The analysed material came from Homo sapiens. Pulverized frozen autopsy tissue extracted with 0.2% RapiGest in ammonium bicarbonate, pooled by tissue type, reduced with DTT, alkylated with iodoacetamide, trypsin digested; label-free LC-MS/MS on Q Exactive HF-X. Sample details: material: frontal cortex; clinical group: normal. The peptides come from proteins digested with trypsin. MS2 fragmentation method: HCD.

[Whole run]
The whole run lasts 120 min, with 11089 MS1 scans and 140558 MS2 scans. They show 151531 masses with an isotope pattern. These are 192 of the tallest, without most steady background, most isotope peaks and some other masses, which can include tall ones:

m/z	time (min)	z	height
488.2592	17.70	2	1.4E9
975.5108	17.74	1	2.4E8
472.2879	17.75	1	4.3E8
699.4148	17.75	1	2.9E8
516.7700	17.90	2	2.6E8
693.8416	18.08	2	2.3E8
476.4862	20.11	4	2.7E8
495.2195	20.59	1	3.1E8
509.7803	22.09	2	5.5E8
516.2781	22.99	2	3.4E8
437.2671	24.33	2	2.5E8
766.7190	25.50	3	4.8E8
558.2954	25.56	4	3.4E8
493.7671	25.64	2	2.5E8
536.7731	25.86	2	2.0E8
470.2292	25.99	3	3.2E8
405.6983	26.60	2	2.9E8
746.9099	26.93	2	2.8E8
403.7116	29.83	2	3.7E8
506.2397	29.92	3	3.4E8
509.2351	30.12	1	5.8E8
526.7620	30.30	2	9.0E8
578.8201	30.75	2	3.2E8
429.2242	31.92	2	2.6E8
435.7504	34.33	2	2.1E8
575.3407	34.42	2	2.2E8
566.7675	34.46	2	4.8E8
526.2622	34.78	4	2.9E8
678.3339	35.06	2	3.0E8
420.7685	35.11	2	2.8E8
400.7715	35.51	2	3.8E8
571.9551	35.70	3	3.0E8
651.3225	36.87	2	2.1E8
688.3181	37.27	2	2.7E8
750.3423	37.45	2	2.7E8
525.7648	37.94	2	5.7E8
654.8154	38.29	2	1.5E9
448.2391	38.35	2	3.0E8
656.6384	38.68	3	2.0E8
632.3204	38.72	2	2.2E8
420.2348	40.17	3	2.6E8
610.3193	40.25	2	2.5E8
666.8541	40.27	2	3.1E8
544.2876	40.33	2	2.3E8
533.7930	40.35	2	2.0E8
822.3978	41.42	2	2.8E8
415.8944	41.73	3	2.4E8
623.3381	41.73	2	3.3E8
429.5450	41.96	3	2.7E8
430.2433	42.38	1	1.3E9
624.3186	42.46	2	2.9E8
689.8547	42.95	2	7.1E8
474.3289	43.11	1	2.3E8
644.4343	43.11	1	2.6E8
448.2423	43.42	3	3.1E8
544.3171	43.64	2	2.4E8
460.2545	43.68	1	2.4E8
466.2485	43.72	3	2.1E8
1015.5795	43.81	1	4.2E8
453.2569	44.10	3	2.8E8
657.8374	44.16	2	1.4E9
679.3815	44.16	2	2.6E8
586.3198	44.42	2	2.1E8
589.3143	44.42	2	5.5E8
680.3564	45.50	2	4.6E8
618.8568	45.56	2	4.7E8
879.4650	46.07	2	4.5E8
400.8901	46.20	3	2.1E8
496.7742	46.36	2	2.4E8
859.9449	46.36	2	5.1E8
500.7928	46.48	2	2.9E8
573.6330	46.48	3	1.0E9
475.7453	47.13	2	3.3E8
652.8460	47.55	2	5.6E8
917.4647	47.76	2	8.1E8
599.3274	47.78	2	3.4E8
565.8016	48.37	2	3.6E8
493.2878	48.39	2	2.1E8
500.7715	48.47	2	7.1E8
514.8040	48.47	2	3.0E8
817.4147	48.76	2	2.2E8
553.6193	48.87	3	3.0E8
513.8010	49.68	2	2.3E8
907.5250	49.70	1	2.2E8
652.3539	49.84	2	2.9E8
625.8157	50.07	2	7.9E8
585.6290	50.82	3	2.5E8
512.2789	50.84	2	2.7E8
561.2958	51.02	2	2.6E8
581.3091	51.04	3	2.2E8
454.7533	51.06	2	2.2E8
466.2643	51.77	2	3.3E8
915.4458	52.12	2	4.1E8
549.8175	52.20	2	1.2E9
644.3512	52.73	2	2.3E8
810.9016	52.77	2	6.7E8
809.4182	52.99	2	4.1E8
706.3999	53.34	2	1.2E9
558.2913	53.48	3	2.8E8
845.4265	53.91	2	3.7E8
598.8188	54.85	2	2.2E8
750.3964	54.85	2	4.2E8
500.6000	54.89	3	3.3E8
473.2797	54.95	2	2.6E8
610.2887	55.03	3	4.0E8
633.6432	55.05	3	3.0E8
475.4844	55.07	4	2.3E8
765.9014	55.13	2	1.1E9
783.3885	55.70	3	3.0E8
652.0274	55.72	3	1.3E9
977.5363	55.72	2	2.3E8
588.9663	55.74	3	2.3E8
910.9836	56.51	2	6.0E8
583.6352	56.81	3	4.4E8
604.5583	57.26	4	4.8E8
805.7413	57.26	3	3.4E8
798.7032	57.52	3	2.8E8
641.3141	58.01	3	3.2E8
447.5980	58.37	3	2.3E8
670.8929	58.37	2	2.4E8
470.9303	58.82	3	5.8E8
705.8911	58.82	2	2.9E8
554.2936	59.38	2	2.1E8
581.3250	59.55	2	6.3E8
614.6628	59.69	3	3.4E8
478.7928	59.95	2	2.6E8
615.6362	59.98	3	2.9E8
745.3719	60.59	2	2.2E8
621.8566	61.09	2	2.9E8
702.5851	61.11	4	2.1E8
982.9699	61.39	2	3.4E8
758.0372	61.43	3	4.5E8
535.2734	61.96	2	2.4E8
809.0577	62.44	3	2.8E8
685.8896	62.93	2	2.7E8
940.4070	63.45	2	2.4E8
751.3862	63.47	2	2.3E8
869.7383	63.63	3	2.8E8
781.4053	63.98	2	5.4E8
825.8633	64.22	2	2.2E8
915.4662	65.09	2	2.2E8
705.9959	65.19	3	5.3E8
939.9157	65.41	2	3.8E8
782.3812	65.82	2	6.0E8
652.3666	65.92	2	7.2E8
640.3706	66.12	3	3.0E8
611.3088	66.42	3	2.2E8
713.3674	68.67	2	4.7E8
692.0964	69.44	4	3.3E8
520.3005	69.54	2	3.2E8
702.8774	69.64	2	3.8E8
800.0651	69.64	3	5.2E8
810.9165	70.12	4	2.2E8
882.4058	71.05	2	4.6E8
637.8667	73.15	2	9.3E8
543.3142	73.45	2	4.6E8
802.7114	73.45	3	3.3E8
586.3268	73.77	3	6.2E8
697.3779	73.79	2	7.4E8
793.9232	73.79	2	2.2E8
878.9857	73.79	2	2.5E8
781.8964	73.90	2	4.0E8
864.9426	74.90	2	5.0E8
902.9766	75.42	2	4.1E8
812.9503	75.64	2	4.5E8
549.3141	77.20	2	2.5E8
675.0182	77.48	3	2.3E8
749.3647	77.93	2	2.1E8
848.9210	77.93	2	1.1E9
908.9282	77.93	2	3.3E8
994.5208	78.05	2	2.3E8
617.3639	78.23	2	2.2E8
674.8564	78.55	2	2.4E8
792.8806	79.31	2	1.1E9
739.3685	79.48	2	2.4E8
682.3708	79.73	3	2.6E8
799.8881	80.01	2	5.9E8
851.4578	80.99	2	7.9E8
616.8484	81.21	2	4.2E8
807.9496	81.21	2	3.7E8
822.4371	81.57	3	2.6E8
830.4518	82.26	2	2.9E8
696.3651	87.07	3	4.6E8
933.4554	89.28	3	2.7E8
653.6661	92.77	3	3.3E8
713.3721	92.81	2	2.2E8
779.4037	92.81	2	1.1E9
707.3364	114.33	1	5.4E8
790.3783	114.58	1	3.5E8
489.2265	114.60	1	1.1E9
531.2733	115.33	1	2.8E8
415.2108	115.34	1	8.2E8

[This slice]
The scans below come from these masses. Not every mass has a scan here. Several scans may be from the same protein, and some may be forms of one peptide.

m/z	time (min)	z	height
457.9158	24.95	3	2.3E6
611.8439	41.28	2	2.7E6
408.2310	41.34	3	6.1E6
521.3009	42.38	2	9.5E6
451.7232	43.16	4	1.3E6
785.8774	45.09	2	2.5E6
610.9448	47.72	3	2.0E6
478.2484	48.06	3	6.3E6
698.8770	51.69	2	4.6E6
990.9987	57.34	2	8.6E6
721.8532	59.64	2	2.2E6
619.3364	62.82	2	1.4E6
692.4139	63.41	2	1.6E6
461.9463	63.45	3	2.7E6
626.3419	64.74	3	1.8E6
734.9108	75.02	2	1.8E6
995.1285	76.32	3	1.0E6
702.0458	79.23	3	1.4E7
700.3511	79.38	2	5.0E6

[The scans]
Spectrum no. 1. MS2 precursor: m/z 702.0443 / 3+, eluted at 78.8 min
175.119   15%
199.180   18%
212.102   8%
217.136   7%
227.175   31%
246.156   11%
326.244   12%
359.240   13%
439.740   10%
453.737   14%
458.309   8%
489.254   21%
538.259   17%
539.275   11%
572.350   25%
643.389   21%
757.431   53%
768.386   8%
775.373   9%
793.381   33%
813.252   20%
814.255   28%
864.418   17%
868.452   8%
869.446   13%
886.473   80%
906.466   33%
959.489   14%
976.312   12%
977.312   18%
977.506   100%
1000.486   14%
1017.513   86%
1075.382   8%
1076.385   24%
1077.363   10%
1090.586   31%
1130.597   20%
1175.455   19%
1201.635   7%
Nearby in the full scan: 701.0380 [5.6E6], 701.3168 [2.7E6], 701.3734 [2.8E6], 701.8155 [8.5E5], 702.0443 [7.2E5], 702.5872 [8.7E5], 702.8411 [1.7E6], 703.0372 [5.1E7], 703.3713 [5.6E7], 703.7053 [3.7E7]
Fragment matches: y1 +R 175.119 | y8 1017.513 | y9 +L 1130.597 | b3 +LVL 326.244 | y8-NH3 1000.486
Possible sequences:
  LVLEYQARLEEGEERLR picked at isotope +1, 55%

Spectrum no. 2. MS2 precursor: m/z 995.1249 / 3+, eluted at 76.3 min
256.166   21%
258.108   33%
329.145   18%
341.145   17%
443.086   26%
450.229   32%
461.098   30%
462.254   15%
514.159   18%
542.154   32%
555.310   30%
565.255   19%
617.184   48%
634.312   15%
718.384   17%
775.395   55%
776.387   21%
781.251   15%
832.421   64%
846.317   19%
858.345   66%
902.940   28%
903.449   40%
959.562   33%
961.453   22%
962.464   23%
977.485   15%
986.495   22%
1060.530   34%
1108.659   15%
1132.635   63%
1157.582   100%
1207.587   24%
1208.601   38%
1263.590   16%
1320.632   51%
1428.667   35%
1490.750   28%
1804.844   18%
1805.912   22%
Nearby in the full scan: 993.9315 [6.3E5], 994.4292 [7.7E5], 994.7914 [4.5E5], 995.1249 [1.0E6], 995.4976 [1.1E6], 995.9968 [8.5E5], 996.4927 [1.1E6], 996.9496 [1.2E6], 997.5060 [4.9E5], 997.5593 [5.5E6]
Fragment matches: y8 959.562 | y15++ 903.449 | y21++ 1263.590 | b3 +DAA 258.108 | b4 +A 329.145
Possible sequences:
  DAAAEYDELAEPQ[+0.9840]DFQDDPDIIAFRK, 20%
  DAAAEYDELAEPQDFQ[+0.9840]DDPDIIAFRK, 20%
  DAAAEYDELAEPQDFQDDPDIIAFRK picked at isotope +1, 15%

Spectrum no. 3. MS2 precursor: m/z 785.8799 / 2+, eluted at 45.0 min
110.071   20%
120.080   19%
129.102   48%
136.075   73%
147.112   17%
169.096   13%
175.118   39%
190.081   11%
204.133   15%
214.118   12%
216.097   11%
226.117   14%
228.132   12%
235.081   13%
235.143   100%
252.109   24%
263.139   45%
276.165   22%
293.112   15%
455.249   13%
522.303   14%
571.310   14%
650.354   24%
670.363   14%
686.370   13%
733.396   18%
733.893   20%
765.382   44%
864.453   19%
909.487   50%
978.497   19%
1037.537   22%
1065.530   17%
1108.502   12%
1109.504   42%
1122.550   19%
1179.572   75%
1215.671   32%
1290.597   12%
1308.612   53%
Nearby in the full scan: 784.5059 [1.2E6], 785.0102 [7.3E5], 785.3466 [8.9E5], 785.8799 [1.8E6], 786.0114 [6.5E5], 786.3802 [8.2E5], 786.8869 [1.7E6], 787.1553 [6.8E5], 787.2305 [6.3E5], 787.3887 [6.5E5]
Fragment matches: y1 +R 175.118 | y2 +T 276.165 | y4 +FV 522.303 | y5 +Q 650.354 | y6 +D 765.382 | y7 +V 864.453 | y8 +N 978.497 | y9 +S 1065.530 | y10 +G 1122.550 | y11 +G 1179.572 | y12 +E 1308.612 | b2 +VY 263.139 | y12-H2O 1290.597 | a2 235.143 | internal-NV 214.118 | internal-YE 293.112 | immonium F 120.080 | immonium Y 136.075
Possible sequences:
  VYEGGSNVDQFVTR, 99%

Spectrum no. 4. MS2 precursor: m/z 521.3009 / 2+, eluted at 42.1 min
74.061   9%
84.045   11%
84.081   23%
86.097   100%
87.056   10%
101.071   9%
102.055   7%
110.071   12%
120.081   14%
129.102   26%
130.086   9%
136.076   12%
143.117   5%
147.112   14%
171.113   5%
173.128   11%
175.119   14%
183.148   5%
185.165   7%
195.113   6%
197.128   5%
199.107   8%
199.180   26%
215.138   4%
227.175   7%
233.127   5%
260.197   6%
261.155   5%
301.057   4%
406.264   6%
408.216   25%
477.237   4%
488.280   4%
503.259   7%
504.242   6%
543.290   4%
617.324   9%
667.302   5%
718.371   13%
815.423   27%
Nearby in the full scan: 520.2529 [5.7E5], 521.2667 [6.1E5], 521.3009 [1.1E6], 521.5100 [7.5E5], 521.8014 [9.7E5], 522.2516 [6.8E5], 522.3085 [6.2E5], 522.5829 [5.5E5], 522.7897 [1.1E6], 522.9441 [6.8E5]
Fragment matches: y1 +R 175.119 | y4 +EAL 488.280 | y5 +E 617.324 | y6 +T 718.371 | y7 +P 815.423 | y7++ 408.216 | b2 +LI 227.175 | a2 199.180 | internal-PT-CO 171.113 | internal-PT 199.107 | immonium T 74.061 | immonium E-H2O 84.045 | immonium L/I 86.097 | immonium E 102.055
Possible sequences:
  LIPTEEALR, 99%

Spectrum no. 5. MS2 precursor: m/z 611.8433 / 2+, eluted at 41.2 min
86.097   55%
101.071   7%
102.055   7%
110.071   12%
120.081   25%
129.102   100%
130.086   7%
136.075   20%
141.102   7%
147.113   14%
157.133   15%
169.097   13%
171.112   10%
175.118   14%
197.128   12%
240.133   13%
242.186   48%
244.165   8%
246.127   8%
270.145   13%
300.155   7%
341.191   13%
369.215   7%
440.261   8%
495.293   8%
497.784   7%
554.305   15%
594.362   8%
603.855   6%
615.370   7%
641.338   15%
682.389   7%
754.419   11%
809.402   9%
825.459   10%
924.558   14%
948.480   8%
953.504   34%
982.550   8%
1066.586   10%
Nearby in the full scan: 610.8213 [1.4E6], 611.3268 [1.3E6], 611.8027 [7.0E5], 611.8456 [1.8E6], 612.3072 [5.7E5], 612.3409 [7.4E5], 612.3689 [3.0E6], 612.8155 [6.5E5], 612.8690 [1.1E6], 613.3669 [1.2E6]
Fragment matches: y1 +K 147.113 | y3 +HG 341.191 | y4 +V 440.261 | y6 +IE 682.389 | y9 +GDV 953.504 | y10 +L 1066.586 | y1-NH3 130.086 | a1 129.102 | a2 242.186 | internal-LG 171.112 | immonium L/I 86.097 | immonium E 102.055 | immonium H 110.071
Possible sequences:
  [+57.0215]-VLGDVIEVHGK, 90%

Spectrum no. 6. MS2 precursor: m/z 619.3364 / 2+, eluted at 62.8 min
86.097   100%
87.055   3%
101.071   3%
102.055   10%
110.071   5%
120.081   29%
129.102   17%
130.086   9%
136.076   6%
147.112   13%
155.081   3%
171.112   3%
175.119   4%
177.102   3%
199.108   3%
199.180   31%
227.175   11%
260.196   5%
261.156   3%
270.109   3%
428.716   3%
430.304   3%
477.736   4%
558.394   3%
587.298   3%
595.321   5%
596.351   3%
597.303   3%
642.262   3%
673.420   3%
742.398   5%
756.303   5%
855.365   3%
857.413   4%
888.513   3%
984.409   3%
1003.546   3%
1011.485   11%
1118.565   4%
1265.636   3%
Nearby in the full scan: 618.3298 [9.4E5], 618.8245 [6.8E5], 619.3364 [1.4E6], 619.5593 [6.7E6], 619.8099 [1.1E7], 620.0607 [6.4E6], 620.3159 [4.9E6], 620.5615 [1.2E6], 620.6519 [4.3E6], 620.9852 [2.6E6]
Fragment matches: y1 +R 175.119 | y5 595.321 | y7 +DF 857.413 | y8++ +P 477.736 | y9 +G 1011.485 | b2 +LL 227.175 | a2 199.180 | internal-GP 155.081 | internal-LG 171.112 | internal-GPD 270.109 | immonium L/I 86.097 | immonium F 120.081 | immonium Y 136.076
Possible sequences:
  LLGPDFGYVTR, 90%

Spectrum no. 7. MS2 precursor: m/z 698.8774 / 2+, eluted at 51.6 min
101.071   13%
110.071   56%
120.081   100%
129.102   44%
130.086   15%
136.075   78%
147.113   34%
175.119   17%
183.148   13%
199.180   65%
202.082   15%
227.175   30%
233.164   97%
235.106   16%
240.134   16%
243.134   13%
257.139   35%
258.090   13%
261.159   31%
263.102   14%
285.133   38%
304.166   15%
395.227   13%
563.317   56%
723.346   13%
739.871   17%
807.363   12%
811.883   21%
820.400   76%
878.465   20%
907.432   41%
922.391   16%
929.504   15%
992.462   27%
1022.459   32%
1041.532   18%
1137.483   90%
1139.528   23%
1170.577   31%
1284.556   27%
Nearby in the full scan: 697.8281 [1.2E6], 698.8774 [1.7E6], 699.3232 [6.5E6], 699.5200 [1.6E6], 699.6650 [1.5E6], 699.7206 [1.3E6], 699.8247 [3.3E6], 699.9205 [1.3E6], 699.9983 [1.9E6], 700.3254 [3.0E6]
Fragment matches: y1 +K 147.113 | y7 878.465 | y8 +Y 1041.532 | y9 +E 1170.577 | b2 +LI 227.175 | y1-H2O 129.102 | y1-NH3 130.086 | a2 199.180 | immonium Q 101.071 | immonium Y 136.075
Possible sequences:
  LIEYYQQLAQK, 90%

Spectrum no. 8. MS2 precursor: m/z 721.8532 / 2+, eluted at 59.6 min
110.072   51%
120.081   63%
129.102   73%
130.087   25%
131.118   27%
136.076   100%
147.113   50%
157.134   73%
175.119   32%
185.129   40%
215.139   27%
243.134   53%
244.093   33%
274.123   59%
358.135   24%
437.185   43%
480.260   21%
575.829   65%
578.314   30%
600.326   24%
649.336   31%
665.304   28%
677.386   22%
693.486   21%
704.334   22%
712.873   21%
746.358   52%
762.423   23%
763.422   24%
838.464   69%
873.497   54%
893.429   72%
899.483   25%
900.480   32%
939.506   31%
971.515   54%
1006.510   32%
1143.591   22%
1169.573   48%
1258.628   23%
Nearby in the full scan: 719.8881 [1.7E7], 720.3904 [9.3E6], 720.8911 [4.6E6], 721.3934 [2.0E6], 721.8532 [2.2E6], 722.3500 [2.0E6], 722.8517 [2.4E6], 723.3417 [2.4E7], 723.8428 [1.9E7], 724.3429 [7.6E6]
Fragment matches: y1 +R 175.119 | y4 +TFG 480.260 | y6 +HE 746.358 | y7 +F 893.429 | y8 +I 1006.510 | y9 +Y 1169.573 | y10++ +C[+57.0215] 665.304 | b2 +IC[+57.0215] 274.123 | b3 +Y 437.185 | immonium H 110.072 | immonium F 120.081 | immonium Y 136.076
Possible sequences:
  IC[+57.0215]YIFHETFGR, 90%

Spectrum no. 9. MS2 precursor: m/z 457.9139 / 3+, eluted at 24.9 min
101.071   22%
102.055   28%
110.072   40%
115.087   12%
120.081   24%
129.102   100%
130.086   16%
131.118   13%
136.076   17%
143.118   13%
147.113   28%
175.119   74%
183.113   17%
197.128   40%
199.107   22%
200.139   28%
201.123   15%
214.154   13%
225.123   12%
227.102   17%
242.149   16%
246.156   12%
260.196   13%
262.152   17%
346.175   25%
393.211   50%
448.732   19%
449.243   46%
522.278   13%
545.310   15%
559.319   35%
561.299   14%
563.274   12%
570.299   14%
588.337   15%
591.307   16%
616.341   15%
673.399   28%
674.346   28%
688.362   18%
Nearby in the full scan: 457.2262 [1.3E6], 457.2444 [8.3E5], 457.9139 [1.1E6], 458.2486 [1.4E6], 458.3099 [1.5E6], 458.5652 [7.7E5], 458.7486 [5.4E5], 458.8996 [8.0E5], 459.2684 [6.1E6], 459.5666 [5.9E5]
Fragment matches: y1 +R 175.119 | y5 591.307 | b7++ 448.732 | b4-NH3 522.278 | immonium E 102.055
Possible sequences:
  RRPELEDSTLR, 55%

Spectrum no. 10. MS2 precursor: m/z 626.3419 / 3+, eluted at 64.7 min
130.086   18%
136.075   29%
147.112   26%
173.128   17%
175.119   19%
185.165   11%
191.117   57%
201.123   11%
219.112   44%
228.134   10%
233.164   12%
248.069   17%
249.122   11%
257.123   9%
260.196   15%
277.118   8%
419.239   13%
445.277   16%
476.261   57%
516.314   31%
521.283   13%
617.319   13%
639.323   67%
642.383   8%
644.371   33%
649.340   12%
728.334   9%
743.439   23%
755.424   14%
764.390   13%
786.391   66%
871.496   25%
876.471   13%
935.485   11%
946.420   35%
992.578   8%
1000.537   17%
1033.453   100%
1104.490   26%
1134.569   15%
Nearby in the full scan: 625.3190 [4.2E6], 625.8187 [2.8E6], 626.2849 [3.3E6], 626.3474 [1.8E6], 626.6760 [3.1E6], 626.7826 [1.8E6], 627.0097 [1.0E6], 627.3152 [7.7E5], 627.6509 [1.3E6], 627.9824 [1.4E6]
Fragment matches: y1 +K 147.112 | y2 +L 260.196 | y4 +GQ 445.277 | y5 +A 516.314 | y6 +Q 644.371 | y7 +V 743.439 | y9 +GA 871.496 | y10 +E 1000.537 | b7 764.390 | b11 1134.569 | b12++ +V 617.319 | y1-NH3 130.086 | internal-GAV 228.134 | internal-QAG 257.123 | immonium Y 136.075
Possible sequences:
  SKGIYQSLEGAVQAGQLK, 99%
Probably mixed in: FASC[+57.0215]FYGPFR (2+), giving y1 175.119 | b2 219.112 | y3 419.239 | y4 476.261 | y5 639.323 | y6 786.391 | y7 946.420 | y8 1033.453 | y9 1104.490

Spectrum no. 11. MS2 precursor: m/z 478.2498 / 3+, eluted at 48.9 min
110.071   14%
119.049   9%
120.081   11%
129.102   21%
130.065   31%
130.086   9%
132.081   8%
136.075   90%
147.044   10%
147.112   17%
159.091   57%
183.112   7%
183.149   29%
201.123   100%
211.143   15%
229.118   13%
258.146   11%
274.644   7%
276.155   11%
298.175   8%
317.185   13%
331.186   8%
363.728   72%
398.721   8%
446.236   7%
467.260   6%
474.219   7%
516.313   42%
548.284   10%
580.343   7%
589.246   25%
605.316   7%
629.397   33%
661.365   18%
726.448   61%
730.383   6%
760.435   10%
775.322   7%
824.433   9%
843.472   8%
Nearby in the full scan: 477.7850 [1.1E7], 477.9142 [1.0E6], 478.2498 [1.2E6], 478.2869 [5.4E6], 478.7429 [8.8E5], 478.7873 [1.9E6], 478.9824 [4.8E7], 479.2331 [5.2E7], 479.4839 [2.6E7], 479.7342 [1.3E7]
Fragment matches: y1 +K 147.112 | y4 +C[+57.0215]QL 548.284 | y4++ 274.644 | y5 +I 661.365 | y5++ 331.186 | y6 +V 760.435 | y7++ +M 446.236 | y1-H2O 129.102 | y1-NH3 130.086
Possible sequences:
  KDSNPMVIC[+57.0215]QLK, 90%

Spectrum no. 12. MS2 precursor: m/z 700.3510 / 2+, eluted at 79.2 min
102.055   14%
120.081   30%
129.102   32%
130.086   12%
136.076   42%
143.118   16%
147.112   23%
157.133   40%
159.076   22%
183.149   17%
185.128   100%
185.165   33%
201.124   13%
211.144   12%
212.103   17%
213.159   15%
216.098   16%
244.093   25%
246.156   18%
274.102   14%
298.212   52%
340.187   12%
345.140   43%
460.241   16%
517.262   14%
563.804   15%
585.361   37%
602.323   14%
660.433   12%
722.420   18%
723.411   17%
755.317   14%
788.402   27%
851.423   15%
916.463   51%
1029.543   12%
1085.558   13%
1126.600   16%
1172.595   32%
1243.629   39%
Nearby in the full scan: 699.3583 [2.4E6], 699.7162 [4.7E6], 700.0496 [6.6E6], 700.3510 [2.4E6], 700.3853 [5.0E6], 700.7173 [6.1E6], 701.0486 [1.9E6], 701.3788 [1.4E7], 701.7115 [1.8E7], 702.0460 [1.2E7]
Fragment matches: y2 +AR 246.156 | y5 +LQD 602.323 | y6 +W 788.402 | y8 +GA 916.463 | y9 +L 1029.543 | y10 +P 1126.600 | y10++ 563.804 | b2 +SA 159.076 | b3 +D 274.102
Possible sequences:
  SADPLGAWLQDAR, 99%

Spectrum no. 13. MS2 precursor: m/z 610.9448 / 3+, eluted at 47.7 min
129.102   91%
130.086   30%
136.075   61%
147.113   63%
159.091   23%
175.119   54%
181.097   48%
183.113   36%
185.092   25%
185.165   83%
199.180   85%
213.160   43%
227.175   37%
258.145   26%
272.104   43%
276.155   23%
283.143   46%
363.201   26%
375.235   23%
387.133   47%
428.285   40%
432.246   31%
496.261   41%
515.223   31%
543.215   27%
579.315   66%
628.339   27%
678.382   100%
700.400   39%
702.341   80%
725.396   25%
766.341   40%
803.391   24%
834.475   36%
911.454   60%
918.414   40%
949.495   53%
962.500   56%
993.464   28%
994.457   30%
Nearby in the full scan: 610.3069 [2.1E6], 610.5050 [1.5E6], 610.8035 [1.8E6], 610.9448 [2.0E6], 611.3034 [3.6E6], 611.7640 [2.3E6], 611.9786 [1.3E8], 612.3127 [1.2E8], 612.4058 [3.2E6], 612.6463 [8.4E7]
Fragment matches: y1 +R 175.119 | y3 +SI 375.235 | y6 +PDD 702.341 | y7 +T 803.391 | y8 +D 918.414
Possible sequences:
  GRGTFC[+57.0215]SFDTPDDSIR, 90%

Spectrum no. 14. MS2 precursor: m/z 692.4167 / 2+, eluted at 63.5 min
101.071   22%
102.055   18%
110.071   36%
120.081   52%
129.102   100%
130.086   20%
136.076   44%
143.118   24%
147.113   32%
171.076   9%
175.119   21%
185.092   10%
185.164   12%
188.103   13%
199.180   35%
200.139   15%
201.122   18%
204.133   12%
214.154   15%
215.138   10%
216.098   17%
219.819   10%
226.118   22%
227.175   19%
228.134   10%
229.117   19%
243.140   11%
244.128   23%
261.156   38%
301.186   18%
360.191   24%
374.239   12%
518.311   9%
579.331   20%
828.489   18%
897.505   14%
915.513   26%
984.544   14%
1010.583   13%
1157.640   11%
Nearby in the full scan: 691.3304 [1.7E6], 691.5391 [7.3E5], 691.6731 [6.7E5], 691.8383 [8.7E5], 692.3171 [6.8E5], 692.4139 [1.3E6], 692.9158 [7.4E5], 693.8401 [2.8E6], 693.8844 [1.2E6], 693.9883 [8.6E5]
Fragment matches: y1 +K 147.113 | y2 +N 261.156 | y3 +I 374.239 | y8 915.513 | y10++ +NK 579.331 | b2 +LL 227.175 | b8 897.505 | b9 +L 1010.583 | y1-H2O 129.102 | y1-NH3 130.086 | y2-NH3 244.128 | a2 199.180 | immonium E 102.055
Possible sequences:
  LLNKDLAELINK, 99%

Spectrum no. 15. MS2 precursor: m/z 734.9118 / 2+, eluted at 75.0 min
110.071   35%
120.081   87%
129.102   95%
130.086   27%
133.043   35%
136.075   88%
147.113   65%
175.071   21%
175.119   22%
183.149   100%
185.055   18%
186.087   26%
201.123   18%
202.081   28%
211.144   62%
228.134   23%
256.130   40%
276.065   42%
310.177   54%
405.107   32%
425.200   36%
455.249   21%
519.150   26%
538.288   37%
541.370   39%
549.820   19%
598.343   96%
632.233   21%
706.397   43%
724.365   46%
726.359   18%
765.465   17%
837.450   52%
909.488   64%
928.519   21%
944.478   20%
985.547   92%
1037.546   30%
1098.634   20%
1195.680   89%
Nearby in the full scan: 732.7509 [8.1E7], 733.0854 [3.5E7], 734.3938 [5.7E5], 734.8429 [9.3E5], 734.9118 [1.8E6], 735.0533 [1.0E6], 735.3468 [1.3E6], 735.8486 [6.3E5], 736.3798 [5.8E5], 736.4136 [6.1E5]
Fragment matches: y1 +K 147.113 | y5 541.370 | y7 +SH 765.465 | y8 +Y 928.519 | y9 +G 985.547 | y10 +I 1098.634 | y10++ 549.820 | y11 +P 1195.680 | y11++ 598.343 | b2 +SS 175.071 | y1-H2O 129.102 | y1-NH3 130.086 | b3-H2O 256.130 | immonium H 110.071 | immonium Y 136.075
Possible sequences:
  SSVPIGYSHPALLK, 99%

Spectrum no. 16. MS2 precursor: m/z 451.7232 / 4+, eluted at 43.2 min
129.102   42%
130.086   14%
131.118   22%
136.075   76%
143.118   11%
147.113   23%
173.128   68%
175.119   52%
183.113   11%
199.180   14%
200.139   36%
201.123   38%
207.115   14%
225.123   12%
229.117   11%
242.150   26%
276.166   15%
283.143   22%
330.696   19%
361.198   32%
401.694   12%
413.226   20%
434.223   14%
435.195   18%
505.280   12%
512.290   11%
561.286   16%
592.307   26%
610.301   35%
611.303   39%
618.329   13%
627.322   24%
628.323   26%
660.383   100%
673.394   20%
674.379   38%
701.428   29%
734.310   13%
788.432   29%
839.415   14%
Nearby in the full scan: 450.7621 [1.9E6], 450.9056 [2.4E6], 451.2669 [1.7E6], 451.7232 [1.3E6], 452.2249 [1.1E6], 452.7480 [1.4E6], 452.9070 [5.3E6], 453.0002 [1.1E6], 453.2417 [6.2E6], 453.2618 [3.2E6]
Fragment matches: y1 +R 175.119 | y2 +W 361.198 | y5 +EED 734.310 | immonium Y 136.075
Possible sequences:
  QHLASIYEKEEDWR, 60%

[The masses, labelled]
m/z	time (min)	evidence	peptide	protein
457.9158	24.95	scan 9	RRPELEDSTLR (uncertain)	PLEC, if the peptide is right
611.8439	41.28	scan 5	[+57.0215]-VLGDVIEVHGK	CRYAB
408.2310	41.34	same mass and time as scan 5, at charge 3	[+57.0215]-VLGDVIEVHGK	CRYAB
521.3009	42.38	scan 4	LIPTEEALR	PLEC
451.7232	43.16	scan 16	QHLASIYEKEEDWR (uncertain)	COPS4, if the peptide is right
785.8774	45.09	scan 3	VYEGGSNVDQFVTR	NECAB2
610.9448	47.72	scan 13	GRGTFC[+57.0215]SFDTPDDSIR	ABAT
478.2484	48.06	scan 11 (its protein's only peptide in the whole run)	KDSNPMVIC[+57.0215]QLK	TESMIN (rests on one peptide)
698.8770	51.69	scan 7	LIEYYQQLAQK	DCTN4
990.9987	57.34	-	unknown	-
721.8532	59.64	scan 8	IC[+57.0215]YIFHETFGR	DNM1L
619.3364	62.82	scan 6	LLGPDFGYVTR	PADI2 (or a close relative)
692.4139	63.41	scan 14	LLNKDLAELINK	PTK2B
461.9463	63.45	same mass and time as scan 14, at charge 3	LLNKDLAELINK	PTK2B
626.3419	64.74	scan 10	SKGIYQSLEGAVQAGQLK	PLEC
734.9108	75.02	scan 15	SSVPIGYSHPALLK	ABAT
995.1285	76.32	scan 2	DAAAEYDELAEPQ[+0.9840]DFQDDPDIIAFRK (only a guess)	DCTN4, if the peptide is right
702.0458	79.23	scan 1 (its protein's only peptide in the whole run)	LVLEYQARLEEGEERLR picked at isotope +1 (uncertain)	DAB2IP, if the peptide is right (rests on one peptide)
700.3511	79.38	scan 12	SADPLGAWLQDAR	PLEC

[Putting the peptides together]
- Scans 4, 10 and 12: 3 peptides of Plectin (PLEC, Q15149). These scans cover residues 476-493, 1352-1364 and 3927-3935 of its 4684 residues. Scan 9 may belong here too.
- Scans 13 and 15: 2 peptides of 4-aminobutyrate aminotransferase, mitochondrial (ABAT, P80404). These scans cover residues 101-114 and 435-450 of its 500 residues.